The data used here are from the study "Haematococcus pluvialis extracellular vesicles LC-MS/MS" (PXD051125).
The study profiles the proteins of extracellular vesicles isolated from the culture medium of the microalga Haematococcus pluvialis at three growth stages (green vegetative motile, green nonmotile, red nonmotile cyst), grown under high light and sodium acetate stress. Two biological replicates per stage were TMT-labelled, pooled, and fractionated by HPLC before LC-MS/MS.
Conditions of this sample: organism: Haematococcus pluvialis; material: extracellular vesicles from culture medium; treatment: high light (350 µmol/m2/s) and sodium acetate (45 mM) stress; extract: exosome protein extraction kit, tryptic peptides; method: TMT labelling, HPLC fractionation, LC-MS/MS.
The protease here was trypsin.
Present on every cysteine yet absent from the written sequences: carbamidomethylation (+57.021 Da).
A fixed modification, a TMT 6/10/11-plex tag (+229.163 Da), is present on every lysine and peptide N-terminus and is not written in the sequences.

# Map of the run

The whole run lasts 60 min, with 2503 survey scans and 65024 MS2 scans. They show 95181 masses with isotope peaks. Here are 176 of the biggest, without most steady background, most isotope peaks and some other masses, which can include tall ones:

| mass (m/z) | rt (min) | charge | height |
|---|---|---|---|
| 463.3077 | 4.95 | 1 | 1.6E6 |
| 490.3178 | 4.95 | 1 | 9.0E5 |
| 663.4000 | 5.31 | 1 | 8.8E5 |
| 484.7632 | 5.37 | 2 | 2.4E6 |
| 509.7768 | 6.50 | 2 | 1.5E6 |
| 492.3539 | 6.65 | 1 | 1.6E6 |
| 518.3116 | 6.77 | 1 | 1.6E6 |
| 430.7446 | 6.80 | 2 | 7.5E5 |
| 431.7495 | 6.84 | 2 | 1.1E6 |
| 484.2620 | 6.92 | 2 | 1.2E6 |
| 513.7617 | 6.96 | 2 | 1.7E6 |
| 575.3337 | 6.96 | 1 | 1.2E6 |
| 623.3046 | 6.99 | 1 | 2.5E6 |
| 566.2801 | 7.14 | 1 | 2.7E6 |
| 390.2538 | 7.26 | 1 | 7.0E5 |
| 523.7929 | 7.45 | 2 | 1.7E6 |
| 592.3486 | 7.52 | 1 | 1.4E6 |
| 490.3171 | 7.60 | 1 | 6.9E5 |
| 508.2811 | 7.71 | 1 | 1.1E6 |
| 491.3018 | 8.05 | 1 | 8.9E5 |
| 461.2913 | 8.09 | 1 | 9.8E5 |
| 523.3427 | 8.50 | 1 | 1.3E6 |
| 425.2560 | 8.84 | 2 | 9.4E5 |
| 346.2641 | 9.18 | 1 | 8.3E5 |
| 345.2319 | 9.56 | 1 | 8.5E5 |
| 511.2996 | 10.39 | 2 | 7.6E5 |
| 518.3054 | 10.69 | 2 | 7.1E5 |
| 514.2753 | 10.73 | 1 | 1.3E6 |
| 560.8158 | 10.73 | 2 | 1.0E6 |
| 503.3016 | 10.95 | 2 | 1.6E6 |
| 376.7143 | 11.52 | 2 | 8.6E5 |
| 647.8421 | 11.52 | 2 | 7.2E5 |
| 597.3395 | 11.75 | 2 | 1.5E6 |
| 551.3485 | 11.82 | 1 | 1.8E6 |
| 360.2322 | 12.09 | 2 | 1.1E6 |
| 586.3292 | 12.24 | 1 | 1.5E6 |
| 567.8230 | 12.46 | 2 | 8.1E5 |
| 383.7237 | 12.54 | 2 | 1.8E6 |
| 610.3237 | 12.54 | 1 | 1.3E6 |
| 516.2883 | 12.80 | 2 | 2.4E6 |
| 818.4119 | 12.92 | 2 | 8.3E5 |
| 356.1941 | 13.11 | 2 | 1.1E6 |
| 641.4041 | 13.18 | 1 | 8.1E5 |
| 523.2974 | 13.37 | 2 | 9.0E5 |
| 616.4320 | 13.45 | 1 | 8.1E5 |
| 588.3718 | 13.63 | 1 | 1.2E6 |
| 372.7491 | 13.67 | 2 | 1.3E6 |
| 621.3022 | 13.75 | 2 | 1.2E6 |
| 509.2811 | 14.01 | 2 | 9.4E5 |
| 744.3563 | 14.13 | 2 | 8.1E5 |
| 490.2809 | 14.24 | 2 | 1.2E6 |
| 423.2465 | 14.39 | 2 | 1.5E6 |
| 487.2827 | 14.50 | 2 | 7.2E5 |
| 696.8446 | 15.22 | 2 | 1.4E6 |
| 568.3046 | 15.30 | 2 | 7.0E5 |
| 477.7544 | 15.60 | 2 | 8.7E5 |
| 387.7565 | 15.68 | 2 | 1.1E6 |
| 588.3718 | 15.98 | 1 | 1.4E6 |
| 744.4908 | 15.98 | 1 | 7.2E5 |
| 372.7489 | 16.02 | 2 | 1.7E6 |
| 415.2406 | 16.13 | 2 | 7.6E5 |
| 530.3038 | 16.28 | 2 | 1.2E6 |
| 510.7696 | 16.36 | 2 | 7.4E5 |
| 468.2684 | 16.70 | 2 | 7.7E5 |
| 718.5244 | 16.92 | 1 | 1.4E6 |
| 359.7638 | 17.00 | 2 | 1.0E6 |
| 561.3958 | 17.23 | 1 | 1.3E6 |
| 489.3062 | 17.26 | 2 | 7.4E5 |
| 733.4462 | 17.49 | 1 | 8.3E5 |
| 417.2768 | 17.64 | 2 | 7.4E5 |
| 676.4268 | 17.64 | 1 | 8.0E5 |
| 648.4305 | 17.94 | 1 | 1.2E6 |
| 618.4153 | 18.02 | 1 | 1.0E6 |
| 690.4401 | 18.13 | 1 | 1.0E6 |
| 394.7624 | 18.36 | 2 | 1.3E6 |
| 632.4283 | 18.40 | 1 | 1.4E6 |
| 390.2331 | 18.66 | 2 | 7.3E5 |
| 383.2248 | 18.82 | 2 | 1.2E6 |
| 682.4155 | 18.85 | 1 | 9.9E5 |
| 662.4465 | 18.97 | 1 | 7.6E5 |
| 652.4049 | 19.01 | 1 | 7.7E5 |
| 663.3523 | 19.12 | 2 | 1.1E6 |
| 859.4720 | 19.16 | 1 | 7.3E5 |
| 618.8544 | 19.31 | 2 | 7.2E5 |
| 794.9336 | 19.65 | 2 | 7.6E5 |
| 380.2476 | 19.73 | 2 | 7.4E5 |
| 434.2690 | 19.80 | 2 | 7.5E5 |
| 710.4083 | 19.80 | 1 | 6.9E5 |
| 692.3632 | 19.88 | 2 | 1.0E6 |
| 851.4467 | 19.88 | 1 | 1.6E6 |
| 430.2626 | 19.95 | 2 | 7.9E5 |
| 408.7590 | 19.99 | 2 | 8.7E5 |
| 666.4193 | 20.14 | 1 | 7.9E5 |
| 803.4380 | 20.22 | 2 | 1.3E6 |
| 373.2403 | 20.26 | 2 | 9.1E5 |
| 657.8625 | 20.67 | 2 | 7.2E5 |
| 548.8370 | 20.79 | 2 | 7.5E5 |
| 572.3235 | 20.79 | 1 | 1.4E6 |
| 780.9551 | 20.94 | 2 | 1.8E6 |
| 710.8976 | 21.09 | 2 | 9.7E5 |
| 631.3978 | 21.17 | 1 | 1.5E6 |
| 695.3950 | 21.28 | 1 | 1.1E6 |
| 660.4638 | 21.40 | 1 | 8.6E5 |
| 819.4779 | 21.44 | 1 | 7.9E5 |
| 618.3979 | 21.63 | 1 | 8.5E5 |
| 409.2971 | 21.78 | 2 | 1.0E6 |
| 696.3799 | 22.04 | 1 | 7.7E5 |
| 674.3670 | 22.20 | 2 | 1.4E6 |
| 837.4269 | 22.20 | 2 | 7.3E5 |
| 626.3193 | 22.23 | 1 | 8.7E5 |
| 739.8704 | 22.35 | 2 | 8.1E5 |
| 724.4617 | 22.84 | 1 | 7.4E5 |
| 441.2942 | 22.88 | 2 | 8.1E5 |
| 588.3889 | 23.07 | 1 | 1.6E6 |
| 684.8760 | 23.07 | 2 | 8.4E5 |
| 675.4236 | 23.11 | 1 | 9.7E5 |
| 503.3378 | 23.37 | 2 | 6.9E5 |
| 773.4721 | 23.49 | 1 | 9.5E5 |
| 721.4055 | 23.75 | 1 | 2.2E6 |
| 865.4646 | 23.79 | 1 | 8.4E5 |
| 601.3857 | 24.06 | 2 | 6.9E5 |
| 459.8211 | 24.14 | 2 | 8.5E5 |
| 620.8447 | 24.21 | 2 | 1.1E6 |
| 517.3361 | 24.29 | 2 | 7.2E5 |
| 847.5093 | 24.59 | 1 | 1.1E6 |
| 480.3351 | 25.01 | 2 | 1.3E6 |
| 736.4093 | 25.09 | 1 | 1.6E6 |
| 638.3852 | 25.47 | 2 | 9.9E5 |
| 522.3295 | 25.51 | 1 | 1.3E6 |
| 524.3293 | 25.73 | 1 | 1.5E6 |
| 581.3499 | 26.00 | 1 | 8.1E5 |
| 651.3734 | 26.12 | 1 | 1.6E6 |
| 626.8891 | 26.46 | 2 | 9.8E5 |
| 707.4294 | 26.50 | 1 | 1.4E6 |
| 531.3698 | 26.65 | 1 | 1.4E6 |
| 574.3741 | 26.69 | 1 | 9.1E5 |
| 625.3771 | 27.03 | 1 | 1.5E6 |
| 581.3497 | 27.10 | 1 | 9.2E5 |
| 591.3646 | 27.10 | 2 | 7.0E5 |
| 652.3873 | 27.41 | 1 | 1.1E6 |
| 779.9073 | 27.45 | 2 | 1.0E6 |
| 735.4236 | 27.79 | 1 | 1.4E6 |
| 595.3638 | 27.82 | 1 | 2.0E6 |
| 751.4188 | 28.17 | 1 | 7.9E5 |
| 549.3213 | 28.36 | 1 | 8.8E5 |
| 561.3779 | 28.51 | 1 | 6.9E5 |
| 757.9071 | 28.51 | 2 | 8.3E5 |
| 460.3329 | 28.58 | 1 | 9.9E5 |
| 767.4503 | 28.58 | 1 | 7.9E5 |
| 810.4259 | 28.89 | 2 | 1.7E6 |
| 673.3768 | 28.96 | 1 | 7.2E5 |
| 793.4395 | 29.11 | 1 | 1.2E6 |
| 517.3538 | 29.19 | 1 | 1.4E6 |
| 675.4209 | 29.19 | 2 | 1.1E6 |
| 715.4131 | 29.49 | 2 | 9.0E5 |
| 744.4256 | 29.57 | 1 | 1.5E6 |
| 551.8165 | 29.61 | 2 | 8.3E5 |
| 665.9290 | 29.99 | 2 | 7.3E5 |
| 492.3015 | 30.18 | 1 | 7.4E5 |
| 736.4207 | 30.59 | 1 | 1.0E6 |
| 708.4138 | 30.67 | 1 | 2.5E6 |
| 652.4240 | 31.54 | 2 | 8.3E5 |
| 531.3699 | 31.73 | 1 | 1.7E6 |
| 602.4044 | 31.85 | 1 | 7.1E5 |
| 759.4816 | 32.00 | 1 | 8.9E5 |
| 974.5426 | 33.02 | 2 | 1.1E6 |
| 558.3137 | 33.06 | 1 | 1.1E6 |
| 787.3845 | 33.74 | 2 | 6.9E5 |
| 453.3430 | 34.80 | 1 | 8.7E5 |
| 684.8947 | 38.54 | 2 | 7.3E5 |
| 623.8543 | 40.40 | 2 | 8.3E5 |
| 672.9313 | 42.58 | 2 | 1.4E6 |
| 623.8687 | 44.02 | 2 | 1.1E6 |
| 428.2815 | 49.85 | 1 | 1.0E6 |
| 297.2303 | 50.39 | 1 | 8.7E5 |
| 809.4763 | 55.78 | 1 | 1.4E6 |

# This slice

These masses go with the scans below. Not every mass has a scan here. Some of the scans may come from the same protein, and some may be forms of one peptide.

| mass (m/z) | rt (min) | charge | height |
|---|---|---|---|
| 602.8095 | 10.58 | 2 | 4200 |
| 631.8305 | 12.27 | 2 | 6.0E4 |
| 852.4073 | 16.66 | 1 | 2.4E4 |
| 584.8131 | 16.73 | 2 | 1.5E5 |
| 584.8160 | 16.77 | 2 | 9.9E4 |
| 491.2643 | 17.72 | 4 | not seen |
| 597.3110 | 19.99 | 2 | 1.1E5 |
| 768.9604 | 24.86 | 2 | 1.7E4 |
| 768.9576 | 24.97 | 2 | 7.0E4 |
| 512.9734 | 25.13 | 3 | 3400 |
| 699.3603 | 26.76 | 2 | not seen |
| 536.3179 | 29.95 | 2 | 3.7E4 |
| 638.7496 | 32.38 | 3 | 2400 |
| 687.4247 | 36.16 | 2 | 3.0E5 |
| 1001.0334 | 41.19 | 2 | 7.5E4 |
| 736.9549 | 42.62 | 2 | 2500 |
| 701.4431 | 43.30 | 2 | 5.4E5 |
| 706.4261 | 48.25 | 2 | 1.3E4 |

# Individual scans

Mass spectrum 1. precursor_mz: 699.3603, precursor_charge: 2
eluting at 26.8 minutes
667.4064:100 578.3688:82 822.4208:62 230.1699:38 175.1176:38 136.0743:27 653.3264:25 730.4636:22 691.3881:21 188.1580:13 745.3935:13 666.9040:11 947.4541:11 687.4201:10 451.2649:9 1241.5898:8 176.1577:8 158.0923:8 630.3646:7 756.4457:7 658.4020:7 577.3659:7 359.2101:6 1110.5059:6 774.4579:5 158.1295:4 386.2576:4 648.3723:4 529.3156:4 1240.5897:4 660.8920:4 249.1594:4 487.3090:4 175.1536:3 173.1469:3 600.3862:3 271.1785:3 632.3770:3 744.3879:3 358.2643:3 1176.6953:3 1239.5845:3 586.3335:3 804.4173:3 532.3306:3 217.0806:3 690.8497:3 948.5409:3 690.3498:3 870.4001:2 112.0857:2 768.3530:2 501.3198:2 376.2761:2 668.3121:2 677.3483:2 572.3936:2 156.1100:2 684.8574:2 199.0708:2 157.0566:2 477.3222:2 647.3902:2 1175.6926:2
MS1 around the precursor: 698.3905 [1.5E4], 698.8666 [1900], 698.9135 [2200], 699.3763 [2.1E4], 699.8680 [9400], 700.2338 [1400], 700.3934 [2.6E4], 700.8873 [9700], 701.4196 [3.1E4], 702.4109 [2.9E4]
Top candidate: EGLTN[Deamidated]SDYIR
Posterior probability: 99%
Labelled peaks: 175.1176 y1; 451.2649 y3; 653.3264 y5; 768.3530 y6; 359.2101 b1; 529.3156 b3; 630.3646 b4; 745.3935 b5; 947.4541 b7; 1110.5059 b8; 158.0923 y1-17; 271.1785 y2-17; 501.3198 a3; 690.3498 parent-18^2+; 690.8497 parent-17^2+; 112.0857 imm R-17; 136.0743 imm Y; 230.1699 intact tag

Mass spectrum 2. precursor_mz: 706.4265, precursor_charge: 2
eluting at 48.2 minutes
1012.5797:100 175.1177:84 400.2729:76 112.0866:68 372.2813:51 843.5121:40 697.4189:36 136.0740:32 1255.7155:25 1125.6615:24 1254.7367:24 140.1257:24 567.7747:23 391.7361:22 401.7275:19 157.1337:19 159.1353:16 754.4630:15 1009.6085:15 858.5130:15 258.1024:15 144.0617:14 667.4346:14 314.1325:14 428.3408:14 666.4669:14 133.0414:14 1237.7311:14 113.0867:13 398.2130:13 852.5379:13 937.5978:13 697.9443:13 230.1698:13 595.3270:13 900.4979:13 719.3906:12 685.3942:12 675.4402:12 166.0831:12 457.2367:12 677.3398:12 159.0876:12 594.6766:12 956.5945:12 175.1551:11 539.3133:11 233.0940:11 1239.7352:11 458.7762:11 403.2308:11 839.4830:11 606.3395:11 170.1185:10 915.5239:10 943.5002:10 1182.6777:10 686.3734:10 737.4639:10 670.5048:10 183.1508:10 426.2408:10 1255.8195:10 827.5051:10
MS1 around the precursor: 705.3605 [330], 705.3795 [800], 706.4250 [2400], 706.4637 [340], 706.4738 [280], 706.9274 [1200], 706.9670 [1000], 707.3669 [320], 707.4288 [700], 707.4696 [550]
Top candidate: GIPGLSALALDR
Posterior probability: 99%
Labelled peaks: 175.1177 y1; 403.2308 y3; 858.5130 y8; 915.5239 y9; 1012.5797 y10; 1125.6615 y11; 400.2729 b2; 667.4346 b5; 754.4630 b6; 1009.6085 b9; 1237.7311 b11; 457.2367 y4-17; 372.2813 a2; 697.4189 parent-18^2+; 112.0866 imm R-17; 230.1698 intact tag

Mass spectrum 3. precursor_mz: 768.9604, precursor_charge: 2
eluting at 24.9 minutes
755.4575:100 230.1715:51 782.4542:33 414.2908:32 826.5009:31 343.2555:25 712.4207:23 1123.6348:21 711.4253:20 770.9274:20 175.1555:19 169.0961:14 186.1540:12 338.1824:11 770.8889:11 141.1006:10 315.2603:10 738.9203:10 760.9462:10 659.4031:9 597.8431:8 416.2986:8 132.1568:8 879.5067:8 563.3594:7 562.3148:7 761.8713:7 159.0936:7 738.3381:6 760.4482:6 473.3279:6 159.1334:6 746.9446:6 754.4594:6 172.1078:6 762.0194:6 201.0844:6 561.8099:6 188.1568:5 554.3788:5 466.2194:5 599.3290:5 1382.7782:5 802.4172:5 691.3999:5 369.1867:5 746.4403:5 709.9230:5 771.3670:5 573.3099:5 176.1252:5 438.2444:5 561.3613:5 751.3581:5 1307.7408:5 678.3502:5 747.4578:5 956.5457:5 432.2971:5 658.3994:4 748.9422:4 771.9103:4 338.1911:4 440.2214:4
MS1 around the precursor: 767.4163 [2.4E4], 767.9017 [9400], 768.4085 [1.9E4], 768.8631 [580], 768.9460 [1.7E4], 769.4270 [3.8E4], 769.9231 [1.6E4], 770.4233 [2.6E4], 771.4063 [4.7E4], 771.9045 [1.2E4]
Top candidate: LAPAEAPPGQK
Posterior probability: 99%
Labelled peaks: 561.3613 y3; 658.3994 y4; 755.4575 y5; 826.5009 y6; 1123.6348 y9; 562.3148 y9^2+; 597.8431 y10^2+; 343.2555 b1; 414.2908 b2; 711.4253 b5; 782.4542 b6; 879.5067 b7; 315.2603 a1; 760.4482 parent-17^2+; 141.1006 internal AP-28; 169.0961 internal AP; 230.1715 intact tag; 760.9462 parent-17^2+ iso1

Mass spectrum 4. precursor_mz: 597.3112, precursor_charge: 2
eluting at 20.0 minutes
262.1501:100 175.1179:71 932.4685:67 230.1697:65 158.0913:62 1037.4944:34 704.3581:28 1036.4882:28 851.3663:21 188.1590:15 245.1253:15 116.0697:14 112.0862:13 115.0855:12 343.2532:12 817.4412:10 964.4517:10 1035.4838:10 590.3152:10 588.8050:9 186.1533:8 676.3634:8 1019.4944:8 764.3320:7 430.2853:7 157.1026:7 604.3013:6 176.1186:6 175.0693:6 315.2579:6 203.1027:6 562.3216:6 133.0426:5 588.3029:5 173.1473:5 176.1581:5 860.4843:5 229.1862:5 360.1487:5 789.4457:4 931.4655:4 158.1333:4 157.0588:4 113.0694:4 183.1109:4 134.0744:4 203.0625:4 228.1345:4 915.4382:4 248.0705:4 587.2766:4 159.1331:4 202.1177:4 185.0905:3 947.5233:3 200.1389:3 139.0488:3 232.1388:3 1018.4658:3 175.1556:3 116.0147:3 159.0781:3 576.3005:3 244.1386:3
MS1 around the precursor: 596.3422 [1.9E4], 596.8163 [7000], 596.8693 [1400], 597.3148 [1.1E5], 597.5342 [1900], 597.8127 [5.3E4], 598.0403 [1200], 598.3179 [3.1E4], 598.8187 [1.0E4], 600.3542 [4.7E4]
Top candidate: LSCNLDSR
Posterior probability: 99%
Labelled peaks: 175.1179 y1; 262.1501 y2; 604.3013 y5; 764.3320 y6; 851.3663 y7; 343.2532 b1; 430.2853 b2; 590.3152 b3; 704.3581 b4; 817.4412 b5; 932.4685 b6; 1019.4944 b7; 158.0913 y1-17; 244.1386 y2-18; 245.1253 y2-17; 360.1487 y3-17; 587.2766 y5-17; 915.4382 b6-17; 315.2579 a1; 562.3216 a3; 676.3634 a4; 789.4457 a5; 588.3029 parent-18^2+; 200.1389 internal NL-28; 228.1345 internal NL; 248.0705 internal SC; 112.0862 imm R-17; 133.0426 imm C(cam); 230.1697 intact tag

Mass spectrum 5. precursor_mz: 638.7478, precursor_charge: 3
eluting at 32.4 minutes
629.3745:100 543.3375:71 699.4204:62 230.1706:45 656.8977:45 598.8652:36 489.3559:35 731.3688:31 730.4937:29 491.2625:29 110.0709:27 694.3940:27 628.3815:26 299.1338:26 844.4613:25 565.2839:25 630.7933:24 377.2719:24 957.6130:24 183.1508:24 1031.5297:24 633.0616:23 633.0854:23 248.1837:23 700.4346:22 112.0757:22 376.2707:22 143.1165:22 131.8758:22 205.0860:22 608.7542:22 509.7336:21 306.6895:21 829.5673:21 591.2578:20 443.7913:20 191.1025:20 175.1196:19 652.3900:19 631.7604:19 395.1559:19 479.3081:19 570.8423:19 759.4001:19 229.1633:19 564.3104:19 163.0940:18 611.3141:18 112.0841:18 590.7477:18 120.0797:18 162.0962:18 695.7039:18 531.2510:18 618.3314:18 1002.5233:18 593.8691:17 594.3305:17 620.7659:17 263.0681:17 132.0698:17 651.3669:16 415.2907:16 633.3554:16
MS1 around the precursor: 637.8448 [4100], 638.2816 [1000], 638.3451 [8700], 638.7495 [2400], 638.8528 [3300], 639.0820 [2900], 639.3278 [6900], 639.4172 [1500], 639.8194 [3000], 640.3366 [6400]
Top candidate: KEAVAQVQIIK
Posterior probability: 98%
Labelled peaks: 376.2707 y1; 489.3559 y2; 730.4937 y4; 829.5673 y5; 415.2907 y5^2+; 443.7913 b4^2+; 957.6130 b5; 479.3081 b5^2+; 543.3375 b6^2+; 656.8977 b8^2+; 633.0854 parent-17^3+; 230.1706 intact tag

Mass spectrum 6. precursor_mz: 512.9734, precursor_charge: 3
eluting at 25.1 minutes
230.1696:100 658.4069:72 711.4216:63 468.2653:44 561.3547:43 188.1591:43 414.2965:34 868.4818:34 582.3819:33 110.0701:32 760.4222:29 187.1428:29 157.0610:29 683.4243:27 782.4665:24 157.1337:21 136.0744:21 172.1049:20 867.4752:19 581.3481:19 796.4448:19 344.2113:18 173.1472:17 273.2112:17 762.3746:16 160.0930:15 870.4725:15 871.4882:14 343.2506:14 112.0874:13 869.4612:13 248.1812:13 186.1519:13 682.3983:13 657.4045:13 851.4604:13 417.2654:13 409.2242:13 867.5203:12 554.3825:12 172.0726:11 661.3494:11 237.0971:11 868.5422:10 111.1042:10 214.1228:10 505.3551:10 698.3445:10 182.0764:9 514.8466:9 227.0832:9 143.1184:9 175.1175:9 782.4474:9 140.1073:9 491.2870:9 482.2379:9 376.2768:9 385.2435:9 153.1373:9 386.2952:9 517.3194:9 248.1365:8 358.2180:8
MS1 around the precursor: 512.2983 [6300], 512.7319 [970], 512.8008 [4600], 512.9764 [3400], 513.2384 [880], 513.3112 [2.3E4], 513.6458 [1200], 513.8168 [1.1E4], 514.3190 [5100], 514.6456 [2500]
Same neutral mass as scan 3, at another charge and at about the same time. Recurring here: scan 3's b1, b2, b5, b6, y3 and y4.
Top candidate: LAPAEAPPGQK
Posterior probability: 99%
Labelled peaks: 376.2768 y1; 561.3547 y3; 658.4069 y4; 343.2506 b1; 414.2965 b2; 582.3819 b4; 711.4216 b5; 782.4665 b6; 386.2952 a2; 554.3825 a4; 683.4243 a5; 230.1696 intact tag

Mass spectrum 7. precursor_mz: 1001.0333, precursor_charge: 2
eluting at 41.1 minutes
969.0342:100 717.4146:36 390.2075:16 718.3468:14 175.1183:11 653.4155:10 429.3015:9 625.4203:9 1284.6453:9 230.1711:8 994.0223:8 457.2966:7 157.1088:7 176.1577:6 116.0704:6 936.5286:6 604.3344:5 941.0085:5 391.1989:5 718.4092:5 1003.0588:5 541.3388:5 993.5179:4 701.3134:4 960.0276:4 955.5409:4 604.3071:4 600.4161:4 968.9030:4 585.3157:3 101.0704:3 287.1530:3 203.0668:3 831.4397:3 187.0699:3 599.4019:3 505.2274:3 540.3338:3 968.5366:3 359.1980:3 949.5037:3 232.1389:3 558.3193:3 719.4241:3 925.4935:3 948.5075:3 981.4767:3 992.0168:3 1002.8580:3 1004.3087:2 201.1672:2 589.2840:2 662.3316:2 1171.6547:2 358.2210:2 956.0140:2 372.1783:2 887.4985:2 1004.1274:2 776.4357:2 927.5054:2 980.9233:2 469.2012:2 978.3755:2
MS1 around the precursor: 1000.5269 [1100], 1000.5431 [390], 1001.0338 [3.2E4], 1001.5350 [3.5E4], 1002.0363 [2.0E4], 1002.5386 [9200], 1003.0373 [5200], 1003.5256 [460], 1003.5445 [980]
Top candidate: none found

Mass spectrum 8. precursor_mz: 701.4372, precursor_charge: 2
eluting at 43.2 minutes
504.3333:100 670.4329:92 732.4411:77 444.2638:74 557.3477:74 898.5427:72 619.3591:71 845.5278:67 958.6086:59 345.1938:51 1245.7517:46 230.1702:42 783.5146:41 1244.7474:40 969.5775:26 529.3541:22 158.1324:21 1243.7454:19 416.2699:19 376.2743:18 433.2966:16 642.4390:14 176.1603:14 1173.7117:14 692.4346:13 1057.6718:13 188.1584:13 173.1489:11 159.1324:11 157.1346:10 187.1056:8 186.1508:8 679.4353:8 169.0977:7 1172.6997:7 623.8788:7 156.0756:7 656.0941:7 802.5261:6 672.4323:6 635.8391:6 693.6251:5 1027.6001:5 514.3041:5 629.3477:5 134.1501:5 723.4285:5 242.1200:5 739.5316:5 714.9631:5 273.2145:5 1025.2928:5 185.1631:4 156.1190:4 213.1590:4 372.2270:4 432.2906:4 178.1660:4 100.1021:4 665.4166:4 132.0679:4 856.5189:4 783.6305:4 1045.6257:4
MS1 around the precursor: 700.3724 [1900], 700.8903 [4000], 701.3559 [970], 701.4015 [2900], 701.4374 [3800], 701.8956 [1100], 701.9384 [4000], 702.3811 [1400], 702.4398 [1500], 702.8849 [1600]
Top candidate: DVLLLDAGK
Posterior probability: 99%
Labelled peaks: 376.2743 y1; 433.2966 y2; 504.3333 y3; 619.3591 y4; 732.4411 y5; 845.5278 y6; 958.6086 y7; 1057.6718 y8; 345.1938 b1; 444.2638 b2; 557.3477 b3; 670.4329 b4; 783.5146 b5; 898.5427 b6; 969.5775 b7; 416.2699 a2; 642.4390 a4; 692.4346 parent-18^2+; 185.1631 internal VL-28; 213.1590 internal VL; 230.1702 intact tag

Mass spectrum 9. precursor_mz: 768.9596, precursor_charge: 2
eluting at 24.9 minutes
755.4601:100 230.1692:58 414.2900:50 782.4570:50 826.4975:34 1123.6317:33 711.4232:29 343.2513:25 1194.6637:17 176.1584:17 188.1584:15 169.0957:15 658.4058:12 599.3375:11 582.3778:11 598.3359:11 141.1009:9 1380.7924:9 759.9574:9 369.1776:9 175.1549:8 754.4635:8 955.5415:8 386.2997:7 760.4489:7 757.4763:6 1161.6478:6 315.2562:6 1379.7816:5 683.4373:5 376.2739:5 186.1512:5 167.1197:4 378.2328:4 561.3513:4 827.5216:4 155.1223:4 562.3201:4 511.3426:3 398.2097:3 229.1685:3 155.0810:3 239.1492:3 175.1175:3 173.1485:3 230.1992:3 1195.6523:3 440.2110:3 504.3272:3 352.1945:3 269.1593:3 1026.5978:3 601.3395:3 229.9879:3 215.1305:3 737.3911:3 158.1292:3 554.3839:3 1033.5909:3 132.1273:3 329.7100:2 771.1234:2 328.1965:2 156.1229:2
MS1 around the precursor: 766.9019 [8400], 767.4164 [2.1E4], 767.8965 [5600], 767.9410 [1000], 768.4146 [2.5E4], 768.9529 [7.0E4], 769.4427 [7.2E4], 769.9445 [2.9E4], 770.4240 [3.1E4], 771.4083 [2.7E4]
The same precursor as scan 3 and at about the same time. Shared peaks include that scan's b5, b6, y3, y4, y5, y6, y9 and y9^2+.
Top candidate: LAPAEAPPGQK
Posterior probability: 99%
Labelled peaks: 376.2739 y1; 504.3272 y2; 561.3513 y3; 658.4058 y4; 755.4601 y5; 378.2328 y5^2+; 826.4975 y6; 955.5415 y7; 1123.6317 y9; 562.3201 y9^2+; 1194.6637 y10; 343.2513 b1; 414.2900 b2; 511.3426 b3; 582.3778 b4; 711.4232 b5; 782.4570 b6; 1033.5909 b9; 1161.6478 b10; 315.2562 a1; 386.2997 a2; 554.3839 a4; 754.4635 a6; 759.9574 parent-18^2+; 760.4489 parent-17^2+; 141.1009 internal AP-28; 155.0810 internal PG; 169.0957 internal AP; 369.1776 internal APAE; 230.1692 intact tag

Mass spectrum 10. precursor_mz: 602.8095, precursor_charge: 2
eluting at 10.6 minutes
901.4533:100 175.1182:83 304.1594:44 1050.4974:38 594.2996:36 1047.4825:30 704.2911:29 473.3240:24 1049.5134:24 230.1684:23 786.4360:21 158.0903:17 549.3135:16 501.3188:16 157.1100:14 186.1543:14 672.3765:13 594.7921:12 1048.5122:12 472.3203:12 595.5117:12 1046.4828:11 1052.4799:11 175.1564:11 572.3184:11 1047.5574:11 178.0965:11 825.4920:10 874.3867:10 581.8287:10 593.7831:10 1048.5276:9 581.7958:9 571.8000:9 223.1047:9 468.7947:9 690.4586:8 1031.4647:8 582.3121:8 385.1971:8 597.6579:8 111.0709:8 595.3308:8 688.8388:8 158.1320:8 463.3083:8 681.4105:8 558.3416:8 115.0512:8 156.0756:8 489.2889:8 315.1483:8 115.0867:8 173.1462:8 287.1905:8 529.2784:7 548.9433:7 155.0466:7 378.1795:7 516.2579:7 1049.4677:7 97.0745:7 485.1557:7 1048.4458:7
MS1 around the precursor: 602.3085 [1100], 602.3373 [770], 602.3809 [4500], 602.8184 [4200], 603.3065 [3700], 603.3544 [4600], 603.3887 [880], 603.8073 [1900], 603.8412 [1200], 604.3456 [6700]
Top candidate: TGIGGGNDER
Posterior probability: 99%
Labelled peaks: 175.1182 y1; 304.1594 y2; 704.2911 y7; 874.3867 y9; 501.3188 b3; 558.3416 b4; 672.3765 b6; 786.4360 b7; 901.4533 b8; 158.0903 y1-17; 473.3240 a3; 594.2996 parent-17^2+; 230.1684 intact tag

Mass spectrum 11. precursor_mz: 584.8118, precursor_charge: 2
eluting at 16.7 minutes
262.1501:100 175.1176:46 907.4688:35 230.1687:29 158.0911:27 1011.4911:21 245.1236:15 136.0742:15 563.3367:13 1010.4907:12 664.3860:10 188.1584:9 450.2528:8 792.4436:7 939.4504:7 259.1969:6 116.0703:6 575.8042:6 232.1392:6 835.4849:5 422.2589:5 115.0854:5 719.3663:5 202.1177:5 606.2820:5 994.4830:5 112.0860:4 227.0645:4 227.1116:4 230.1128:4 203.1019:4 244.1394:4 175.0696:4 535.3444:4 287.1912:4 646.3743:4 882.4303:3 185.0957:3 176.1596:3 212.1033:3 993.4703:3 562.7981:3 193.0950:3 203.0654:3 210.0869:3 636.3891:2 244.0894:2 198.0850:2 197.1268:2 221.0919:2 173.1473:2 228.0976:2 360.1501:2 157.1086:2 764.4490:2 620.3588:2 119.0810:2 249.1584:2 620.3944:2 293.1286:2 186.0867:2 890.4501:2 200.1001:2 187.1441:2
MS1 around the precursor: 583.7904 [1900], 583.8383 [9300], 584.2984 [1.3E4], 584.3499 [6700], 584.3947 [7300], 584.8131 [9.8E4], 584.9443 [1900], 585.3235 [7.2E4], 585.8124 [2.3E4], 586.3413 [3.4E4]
Top candidate: GYLTQDSR
Posterior probability: 99%
Labelled peaks: 175.1176 y1; 262.1501 y2; 606.2820 y5; 719.3663 y6; 882.4303 y7; 287.1912 b1; 450.2528 b2; 563.3367 b3; 664.3860 b4; 792.4436 b5; 907.4688 b6; 157.1086 y1-18; 158.0911 y1-17; 244.1394 y2-18; 245.1236 y2-17; 360.1501 y3-17; 646.3743 b4-18; 890.4501 b6-17; 259.1969 a1; 422.2589 a2; 535.3444 a3; 636.3891 a4; 764.4490 a5; 575.8042 parent-18^2+; 175.0696 internal DS-28; 202.1177 internal TQ-28; 203.0654 internal DS; 212.1033 internal TQ-18; 230.1128 internal TQ; 112.0860 imm R-17; 136.0742 imm Y; 230.1687 intact tag

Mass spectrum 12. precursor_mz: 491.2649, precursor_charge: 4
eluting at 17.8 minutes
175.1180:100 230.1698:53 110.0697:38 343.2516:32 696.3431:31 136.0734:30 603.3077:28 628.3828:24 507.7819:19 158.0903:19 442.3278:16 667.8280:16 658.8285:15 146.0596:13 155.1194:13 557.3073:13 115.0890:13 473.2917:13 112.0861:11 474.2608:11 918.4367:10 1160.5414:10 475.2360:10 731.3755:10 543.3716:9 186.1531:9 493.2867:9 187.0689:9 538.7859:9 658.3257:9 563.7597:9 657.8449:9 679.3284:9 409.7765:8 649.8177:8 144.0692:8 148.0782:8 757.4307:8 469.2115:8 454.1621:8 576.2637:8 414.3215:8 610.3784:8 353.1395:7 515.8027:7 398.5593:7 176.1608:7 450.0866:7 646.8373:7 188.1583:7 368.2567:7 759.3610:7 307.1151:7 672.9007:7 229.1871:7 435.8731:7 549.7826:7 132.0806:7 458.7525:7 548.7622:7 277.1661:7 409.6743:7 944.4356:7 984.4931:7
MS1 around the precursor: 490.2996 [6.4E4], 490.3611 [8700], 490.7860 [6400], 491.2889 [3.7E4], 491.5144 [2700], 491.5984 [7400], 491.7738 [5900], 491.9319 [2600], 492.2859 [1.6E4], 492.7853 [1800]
Top candidate: LVEGEEEKDYHR
Posterior probability: 98%
Labelled peaks: 175.1180 y1; 475.2360 y3; 474.2608 y5^2+; 538.7859 y6^2+; 603.3077 y7^2+; 667.8280 y8^2+; 696.3431 y9^2+; 343.2516 b1; 442.3278 b2; 628.3828 b4; 757.4307 b5; 158.0903 y1-17; 148.0782 y2-17^2+; 658.8285 y8-18^2+; 610.3784 b4-18; 414.3215 a2; 543.3716 a3; 187.0689 internal EG; 473.2917 internal KD; 731.3755 internal EEKD; 110.0697 imm H; 112.0861 imm R-17; 136.0734 imm Y; 230.1698 intact tag

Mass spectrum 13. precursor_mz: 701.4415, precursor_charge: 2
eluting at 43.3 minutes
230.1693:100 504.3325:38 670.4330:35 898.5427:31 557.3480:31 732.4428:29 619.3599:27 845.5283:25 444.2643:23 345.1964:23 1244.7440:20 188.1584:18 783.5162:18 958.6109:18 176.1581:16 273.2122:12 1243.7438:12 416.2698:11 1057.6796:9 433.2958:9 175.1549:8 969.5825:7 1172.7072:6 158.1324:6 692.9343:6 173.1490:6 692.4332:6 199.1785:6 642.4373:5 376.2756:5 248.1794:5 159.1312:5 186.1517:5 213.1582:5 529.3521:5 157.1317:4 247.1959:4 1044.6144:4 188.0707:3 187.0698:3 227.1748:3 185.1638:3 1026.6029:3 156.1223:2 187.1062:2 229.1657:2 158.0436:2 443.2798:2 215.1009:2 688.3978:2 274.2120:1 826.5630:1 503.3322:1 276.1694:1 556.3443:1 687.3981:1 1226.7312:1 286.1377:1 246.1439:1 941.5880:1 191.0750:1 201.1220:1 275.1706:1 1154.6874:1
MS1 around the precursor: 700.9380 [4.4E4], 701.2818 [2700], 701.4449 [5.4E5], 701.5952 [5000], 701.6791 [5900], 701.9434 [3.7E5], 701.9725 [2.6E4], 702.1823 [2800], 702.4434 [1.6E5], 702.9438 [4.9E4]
The same precursor as scan 8 and at about the same time. The peaks in common include scan 8's y1, y2, y3, y4, y5, y6, y7 and y8.
Top candidate: DVLLLDAGK
Posterior probability: 99%
Labelled peaks: 376.2756 y1; 433.2958 y2; 504.3325 y3; 619.3599 y4; 732.4428 y5; 845.5283 y6; 958.6109 y7; 1057.6796 y8; 345.1964 b1; 444.2643 b2; 557.3480 b3; 670.4330 b4; 783.5162 b5; 898.5427 b6; 969.5825 b7; 1026.6029 b8; 941.5880 y7-17; 416.2698 a2; 642.4373 a4; 692.4332 parent-18^2+; 185.1638 internal VL-28; 187.0698 internal DA; 199.1785 internal LL-28; 213.1582 internal VL; 227.1748 internal LL; 230.1693 intact tag; 692.9343 parent-18^2+ iso1

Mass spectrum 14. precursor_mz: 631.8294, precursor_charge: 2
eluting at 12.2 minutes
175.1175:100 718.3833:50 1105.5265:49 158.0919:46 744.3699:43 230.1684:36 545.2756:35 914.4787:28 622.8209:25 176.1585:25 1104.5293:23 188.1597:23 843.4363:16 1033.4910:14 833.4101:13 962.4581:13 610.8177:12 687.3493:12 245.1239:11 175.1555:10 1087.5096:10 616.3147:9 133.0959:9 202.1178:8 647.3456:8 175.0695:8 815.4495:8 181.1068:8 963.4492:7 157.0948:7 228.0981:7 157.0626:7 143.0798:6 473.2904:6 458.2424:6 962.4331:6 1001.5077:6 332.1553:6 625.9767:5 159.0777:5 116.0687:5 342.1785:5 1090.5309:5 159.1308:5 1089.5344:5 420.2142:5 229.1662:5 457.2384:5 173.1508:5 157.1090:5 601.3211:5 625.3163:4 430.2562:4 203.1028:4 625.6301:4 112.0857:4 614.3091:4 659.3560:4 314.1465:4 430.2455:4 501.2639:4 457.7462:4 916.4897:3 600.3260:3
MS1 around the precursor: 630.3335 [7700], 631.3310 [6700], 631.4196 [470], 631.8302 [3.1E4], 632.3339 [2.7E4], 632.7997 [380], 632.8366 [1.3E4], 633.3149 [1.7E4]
Top candidate: AEDAAGVASSR
Posterior probability: 99%
Labelled peaks: 175.1175 y1; 420.2142 y4; 647.3456 y7; 718.3833 y8; 833.4101 y9; 962.4581 y10; 430.2455 b2; 545.2756 b3; 616.3147 b4; 687.3493 b5; 744.3699 b6; 843.4363 b7; 914.4787 b8; 1001.5077 b9; 157.1090 y1-18; 158.0919 y1-17; 245.1239 y2-17; 332.1553 y3-17; 659.3560 a5; 815.4495 a7; 622.8209 parent-18^2+; 143.0798 internal AA; 159.0777 internal AS; 175.0695 internal SS; 112.0857 imm R-17; 230.1684 intact tag

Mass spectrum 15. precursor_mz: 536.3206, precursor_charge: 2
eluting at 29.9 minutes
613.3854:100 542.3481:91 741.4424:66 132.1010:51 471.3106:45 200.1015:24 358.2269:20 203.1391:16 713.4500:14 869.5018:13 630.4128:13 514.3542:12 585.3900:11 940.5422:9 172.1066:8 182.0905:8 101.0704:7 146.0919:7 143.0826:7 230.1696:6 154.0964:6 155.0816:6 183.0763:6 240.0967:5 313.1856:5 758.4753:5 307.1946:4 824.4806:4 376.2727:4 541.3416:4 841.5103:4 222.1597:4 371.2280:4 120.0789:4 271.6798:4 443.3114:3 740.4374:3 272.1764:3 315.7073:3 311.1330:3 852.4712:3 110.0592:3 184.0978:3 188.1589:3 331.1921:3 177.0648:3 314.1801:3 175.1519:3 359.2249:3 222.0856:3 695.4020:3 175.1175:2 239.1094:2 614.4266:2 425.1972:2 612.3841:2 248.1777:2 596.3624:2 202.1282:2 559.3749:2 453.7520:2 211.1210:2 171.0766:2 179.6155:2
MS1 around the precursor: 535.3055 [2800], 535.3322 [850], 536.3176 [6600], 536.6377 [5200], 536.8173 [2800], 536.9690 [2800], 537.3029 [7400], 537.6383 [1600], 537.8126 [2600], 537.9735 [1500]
Top candidate: QLAAQQAL
Posterior probability: 99%
Labelled peaks: 132.1010 y1; 203.1391 y2; 358.2269 b1; 471.3106 b2; 542.3481 b3; 613.3854 b4; 741.4424 b5; 869.5018 b6; 940.5422 b7; 313.1856 y3-18; 596.3624 b4-17; 852.4712 b6-17; 443.3114 a2; 514.3542 a3; 585.3900 a4; 713.4500 a5; 841.5103 a6; 143.0826 internal AA; 172.1066 internal AQ-28; 200.1015 internal AQ; 101.0704 imm Q; 230.1696 intact tag

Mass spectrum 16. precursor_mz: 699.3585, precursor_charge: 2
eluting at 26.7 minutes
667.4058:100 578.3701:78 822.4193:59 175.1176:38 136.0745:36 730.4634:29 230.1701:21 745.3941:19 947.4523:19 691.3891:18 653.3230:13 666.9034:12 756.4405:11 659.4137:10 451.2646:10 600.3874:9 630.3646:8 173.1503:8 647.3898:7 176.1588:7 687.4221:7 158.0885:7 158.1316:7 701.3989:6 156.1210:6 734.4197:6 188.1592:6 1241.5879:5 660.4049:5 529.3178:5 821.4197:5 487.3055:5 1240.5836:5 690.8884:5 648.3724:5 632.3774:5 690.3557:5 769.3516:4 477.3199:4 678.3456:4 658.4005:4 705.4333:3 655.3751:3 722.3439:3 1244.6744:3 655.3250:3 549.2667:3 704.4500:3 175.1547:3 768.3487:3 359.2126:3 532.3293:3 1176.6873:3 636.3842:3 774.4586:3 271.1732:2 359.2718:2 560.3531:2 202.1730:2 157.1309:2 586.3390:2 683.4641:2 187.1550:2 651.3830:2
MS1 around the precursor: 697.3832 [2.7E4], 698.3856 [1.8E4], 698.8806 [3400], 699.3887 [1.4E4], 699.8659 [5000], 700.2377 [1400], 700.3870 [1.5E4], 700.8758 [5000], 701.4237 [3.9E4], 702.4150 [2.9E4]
The same precursor as scan 1 and at about the same time. Shared peaks include scan 1's b3, b4, b5, b7, y1, y3, y5 and y6.
Top candidate: EGLTN[Deamidated]SDYIR
Posterior probability: 99%
Labelled peaks: 175.1176 y1; 451.2646 y3; 653.3230 y5; 768.3487 y6; 359.2126 b1; 529.3178 b3; 630.3646 b4; 745.3941 b5; 947.4523 b7; 271.1732 y2-17; 549.2667 y4-17; 690.3557 parent-18^2+; 136.0745 imm Y; 230.1701 intact tag

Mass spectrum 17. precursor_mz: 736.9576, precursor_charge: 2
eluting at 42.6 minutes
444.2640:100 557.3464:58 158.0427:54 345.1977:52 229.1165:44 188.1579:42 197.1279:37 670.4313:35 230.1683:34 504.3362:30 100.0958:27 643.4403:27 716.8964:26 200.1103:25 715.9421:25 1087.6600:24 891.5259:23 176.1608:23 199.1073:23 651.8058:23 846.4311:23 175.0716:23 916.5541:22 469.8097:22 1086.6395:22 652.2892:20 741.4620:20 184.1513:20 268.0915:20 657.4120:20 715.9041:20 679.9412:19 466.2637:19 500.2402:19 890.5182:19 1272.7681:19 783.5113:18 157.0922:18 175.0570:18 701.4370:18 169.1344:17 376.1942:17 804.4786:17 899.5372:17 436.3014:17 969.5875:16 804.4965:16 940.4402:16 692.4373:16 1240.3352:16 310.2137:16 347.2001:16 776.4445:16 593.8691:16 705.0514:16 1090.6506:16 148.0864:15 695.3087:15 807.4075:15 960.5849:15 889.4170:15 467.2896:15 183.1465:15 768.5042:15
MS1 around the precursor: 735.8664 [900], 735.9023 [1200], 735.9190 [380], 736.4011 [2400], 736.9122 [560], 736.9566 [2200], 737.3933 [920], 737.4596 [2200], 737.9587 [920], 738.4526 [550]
Relative to scan 13, this peptide measures about 71.03 Da heavier. The peaks in common include scan 13's b1, b2, b3, b4, b5 and b7. Shifted by that mass: scan 13's y2 to 504.3362 (y3 here), y6 to 916.5541 (y7 here).
Top candidate: DVLLLDAGKA
Posterior probability: 99%
Labelled peaks: 504.3362 y3; 916.5541 y7; 345.1977 b1; 444.2640 b2; 557.3464 b3; 670.4313 b4; 783.5113 b5; 969.5875 b7; 692.4373 b9^2+; 899.5372 y7-17; 230.1683 intact tag

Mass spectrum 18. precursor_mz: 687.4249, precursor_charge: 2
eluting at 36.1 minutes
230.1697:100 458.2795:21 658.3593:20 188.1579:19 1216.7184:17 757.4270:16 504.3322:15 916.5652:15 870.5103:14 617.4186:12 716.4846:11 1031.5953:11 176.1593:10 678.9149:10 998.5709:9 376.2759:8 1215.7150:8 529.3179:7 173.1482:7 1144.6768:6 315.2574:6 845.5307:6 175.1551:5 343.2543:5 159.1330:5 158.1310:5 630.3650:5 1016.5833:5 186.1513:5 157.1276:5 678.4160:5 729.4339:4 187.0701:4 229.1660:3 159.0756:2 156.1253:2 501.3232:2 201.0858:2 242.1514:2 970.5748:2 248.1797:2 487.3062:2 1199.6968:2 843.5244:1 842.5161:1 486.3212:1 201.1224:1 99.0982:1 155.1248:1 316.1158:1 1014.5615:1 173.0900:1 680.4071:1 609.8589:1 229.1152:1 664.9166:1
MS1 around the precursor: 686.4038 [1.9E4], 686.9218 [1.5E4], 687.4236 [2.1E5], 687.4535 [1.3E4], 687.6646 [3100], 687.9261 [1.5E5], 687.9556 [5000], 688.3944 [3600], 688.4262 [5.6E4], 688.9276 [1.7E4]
Top candidate: LDAEVLQK
Posterior probability: 99%
Labelled peaks: 376.2759 y1; 504.3322 y2; 617.4186 y3; 716.4846 y4; 845.5307 y5; 916.5652 y6; 1031.5953 y7; 343.2543 b1; 458.2795 b2; 529.3179 b3; 658.3593 b4; 757.4270 b5; 870.5103 b6; 998.5709 b7; 486.3212 y2-18; 487.3062 y2-17; 1014.5615 y7-17; 315.2574 a1; 501.3232 a3; 630.3650 a4; 729.4339 a5; 842.5161 a6; 970.5748 a7; 678.4160 parent-18^2+; 678.9149 parent-17^2+; 159.0756 internal DA-28; 173.0900 internal AE-28; 187.0701 internal DA; 201.0858 internal AE; 242.1514 internal LQ; 316.1158 internal DAE; 230.1697 intact tag; 843.5244 a6 iso1

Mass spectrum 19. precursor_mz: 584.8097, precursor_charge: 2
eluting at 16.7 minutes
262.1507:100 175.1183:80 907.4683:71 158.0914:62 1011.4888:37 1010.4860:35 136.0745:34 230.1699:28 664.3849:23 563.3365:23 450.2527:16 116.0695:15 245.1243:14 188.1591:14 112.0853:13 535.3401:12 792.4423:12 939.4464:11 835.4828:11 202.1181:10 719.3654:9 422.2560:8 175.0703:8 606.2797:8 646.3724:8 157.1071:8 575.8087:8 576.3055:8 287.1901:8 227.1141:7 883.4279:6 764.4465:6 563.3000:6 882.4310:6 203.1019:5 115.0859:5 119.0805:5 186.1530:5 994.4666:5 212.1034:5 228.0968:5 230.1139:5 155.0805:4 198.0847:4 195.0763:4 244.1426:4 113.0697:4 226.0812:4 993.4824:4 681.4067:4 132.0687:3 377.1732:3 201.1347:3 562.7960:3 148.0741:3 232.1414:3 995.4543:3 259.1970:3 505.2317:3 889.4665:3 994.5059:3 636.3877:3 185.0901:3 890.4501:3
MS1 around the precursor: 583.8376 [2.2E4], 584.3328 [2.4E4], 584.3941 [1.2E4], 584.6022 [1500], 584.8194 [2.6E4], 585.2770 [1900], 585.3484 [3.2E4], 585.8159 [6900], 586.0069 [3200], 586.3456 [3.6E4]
The same precursor as scan 11 and at about the same time. The peaks in common include that scan's b4, b5, b6, y1, y2, y5, y6 and y7.
Top candidate: GYLTQDSR
Posterior probability: 99%
Labelled peaks: 175.1183 y1; 262.1507 y2; 377.1732 y3; 505.2317 y4; 606.2797 y5; 719.3654 y6; 882.4310 y7; 287.1901 b1; 450.2527 b2; 563.3365 b3; 664.3849 b4; 792.4423 b5; 907.4683 b6; 994.5059 b7; 157.1071 y1-18; 158.0914 y1-17; 244.1426 y2-18; 245.1243 y2-17; 646.3724 b4-18; 889.4665 b6-18; 890.4501 b6-17; 259.1970 a1; 422.2560 a2; 535.3401 a3; 636.3877 a4; 764.4465 a5; 575.8087 parent-18^2+; 202.1181 internal TQ-28; 212.1034 internal TQ-18; 230.1139 internal TQ; 112.0853 imm R-17; 136.0745 imm Y; 230.1699 intact tag; 576.3055 parent-18^2+ iso1; 883.4279 y7 iso1

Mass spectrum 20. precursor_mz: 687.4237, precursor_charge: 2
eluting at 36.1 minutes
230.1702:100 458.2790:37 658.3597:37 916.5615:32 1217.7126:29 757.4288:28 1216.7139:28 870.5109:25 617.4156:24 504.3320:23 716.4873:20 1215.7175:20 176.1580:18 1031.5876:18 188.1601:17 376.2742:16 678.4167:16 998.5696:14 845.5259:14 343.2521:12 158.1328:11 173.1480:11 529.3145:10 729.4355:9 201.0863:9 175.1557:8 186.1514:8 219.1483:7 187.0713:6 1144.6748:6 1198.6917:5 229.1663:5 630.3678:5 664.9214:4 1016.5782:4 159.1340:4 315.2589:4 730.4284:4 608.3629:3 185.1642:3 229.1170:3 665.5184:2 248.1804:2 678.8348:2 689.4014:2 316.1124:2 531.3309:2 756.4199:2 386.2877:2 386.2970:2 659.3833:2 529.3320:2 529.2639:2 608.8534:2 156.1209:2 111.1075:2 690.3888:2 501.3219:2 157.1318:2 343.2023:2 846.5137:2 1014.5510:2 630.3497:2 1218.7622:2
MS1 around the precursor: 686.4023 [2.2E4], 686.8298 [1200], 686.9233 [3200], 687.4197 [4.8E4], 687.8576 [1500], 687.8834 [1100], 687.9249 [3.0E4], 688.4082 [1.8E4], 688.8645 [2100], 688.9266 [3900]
The same precursor as scan 18 and at about the same time. Shared peaks include scan 18's b7, y1, y2, y3, y4, y5, y6 and y7.
Top candidate: LDAEVLQK
Posterior probability: 99%
Labelled peaks: 376.2742 y1; 504.3320 y2; 617.4156 y3; 716.4873 y4; 845.5259 y5; 916.5615 y6; 1031.5876 y7; 343.2521 b1; 458.2790 b2; 529.3145 b3; 658.3597 b4; 757.4288 b5; 870.5109 b6; 998.5696 b7; 315.2589 a1; 501.3219 a3; 630.3678 a4; 729.4355 a5; 678.4167 parent-18^2+; 187.0713 internal DA; 201.0863 internal AE; 229.1170 internal EV; 316.1124 internal DAE; 230.1702 intact tag

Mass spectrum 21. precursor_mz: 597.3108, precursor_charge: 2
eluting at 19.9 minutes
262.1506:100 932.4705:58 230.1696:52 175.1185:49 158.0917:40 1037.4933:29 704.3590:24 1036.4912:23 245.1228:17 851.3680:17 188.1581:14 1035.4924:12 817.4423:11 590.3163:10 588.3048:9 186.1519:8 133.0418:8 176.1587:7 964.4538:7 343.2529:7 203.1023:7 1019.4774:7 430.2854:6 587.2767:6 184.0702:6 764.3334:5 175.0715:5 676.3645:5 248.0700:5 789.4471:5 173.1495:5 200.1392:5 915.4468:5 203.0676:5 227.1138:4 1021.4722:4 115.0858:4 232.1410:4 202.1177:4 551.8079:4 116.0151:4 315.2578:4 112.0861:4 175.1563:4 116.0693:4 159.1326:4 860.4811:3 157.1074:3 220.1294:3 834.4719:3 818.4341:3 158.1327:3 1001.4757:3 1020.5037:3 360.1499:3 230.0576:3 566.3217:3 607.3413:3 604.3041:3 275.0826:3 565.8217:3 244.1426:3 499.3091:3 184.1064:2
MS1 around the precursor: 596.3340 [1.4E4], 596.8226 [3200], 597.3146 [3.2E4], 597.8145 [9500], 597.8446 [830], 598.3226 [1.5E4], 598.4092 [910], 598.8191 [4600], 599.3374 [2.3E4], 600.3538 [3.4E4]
The same precursor as scan 4 and at about the same time. Recurring here: that scan's b4, b5, b6, y1, y2, y5, y6 and y7.
Top candidate: LSCNLDSR
Posterior probability: 99%
Labelled peaks: 175.1185 y1; 262.1506 y2; 604.3041 y5; 764.3334 y6; 851.3680 y7; 343.2529 b1; 430.2854 b2; 590.3163 b3; 704.3590 b4; 817.4423 b5; 932.4705 b6; 157.1074 y1-18; 158.0917 y1-17; 244.1426 y2-18; 245.1228 y2-17; 360.1499 y3-17; 587.2767 y5-17; 915.4468 b6-17; 315.2578 a1; 676.3645 a4; 789.4471 a5; 588.3048 parent-18^2+; 175.0715 internal DS-28; 203.0676 internal DS; 230.0576 internal SC-18; 248.0700 internal SC; 275.0826 internal CN; 112.0861 imm R-17; 133.0418 imm C(cam); 230.1696 intact tag

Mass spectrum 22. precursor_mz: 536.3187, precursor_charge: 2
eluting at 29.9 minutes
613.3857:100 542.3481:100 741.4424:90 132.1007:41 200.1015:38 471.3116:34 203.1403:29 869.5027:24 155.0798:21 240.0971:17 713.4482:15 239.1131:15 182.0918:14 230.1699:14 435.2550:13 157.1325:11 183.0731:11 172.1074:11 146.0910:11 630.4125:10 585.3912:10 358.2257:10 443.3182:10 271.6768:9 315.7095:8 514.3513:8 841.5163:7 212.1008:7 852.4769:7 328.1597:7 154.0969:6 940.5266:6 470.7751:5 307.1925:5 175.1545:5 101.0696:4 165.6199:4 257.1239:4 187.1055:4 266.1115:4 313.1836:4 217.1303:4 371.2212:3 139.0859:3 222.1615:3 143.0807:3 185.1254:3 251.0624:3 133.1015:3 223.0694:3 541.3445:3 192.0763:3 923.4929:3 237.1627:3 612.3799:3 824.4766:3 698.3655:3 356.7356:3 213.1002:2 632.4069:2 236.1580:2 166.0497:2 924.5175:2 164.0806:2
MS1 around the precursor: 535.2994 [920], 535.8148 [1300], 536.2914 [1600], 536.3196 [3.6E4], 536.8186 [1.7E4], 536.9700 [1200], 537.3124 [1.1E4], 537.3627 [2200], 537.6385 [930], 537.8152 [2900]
The same precursor as scan 15 and at about the same time. Shared peaks include scan 15's b1, b2, b3, b4, b5, b6, y1 and y2.
Top candidate: QLAAQQAL
Posterior probability: 99%
Labelled peaks: 132.1007 y1; 203.1403 y2; 358.2257 b1; 471.3116 b2; 542.3481 b3; 613.3857 b4; 741.4424 b5; 869.5027 b6; 313.1836 y3-18; 852.4769 b6-17; 443.3182 a2; 514.3513 a3; 585.3912 a4; 713.4482 a5; 143.0807 internal AA; 172.1074 internal AQ-28; 200.1015 internal AQ; 257.1239 internal QQ; 328.1597 internal AQQ; 101.0696 imm Q; 230.1699 intact tag

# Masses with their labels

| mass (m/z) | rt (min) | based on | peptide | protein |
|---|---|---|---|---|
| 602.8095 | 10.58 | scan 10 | TGIGGGNDER | Membrane AAA-metalloprotease (A0A699YU61) |
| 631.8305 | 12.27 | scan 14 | AEDAAGVASSR | Membrane AAA-metalloprotease (A0A699YU61) |
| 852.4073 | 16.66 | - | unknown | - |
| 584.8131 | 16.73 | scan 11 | GYLTQDSR | rps9 |
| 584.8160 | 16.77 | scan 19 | GYLTQDSR | rps9 |
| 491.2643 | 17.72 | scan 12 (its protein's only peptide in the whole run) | LVEGEEEKDYHR | RNA binding protein (A0A6A0A519) (rests on one peptide) |
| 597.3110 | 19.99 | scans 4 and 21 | LSCNLDSR | PKD_channel domain-containing protein (A0A699YFV8) |
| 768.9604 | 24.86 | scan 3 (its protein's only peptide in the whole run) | LAPAEAPPGQK | peptide-methionine (S)-S-oxide reductase (A0A699ZJI0) (rests on one peptide) |
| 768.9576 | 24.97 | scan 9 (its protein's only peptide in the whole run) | LAPAEAPPGQK | peptide-methionine (S)-S-oxide reductase (A0A699ZJI0) (rests on one peptide) |
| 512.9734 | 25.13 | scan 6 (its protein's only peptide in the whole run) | LAPAEAPPGQK | peptide-methionine (S)-S-oxide reductase (A0A699ZJI0) (rests on one peptide) |
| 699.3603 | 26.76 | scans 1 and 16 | EGLTN[Deamidated]SDYIR | rps9 |
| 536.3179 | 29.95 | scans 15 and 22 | QLAAQQAL | PKD_channel domain-containing protein (A0A699YFV8) |
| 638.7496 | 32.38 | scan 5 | KEAVAQVQIIK | rps9 |
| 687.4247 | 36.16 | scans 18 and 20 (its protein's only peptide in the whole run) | LDAEVLQK | Ribosomal_L18_c domain-containing protein (A0A699YEM8) (rests on one peptide) |
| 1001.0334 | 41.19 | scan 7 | unknown | - |
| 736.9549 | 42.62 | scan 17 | DVLLLDAGKA | RCK C-terminal domain-containing protein (A0A699ZII3) |
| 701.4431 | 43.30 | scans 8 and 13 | DVLLLDAGK | RCK C-terminal domain-containing protein (A0A699ZII3) |
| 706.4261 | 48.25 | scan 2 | GIPGLSALALDR | RCK C-terminal domain-containing protein (A0A699ZII3) |

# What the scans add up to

- Scans 1, 5, 11, 16 and 19: 3 peptides of Small ribosomal subunit protein uS9c (rps9, A0A0S2IDI1, Haematococcus lacustris). These scans cover residues 12-22, 135-144 and 151-158 of its 179 residues.
- Scans 2, 8, 13 and 17: 3 peptides of RCK C-terminal domain-containing protein (HaLaN_19489, A0A699ZII3, Haematococcus lacustris). These scans cover residues 381-390 and 439-450 of its 618 residues.
- Scans 4, 15, 21 and 22: 2 peptides of PKD_channel domain-containing protein (HaLaN_04133, A0A699YFV8, Haematococcus lacustris). These scans cover residues 501-508 and 740-747 of its 1503 residues.
- Scans 10 and 14: 2 peptides of Membrane AAA-metalloprotease (HaLaN_01213, A0A699YU61, Haematococcus lacustris). These scans cover residues 75-85 and 331-340 of its 709 residues.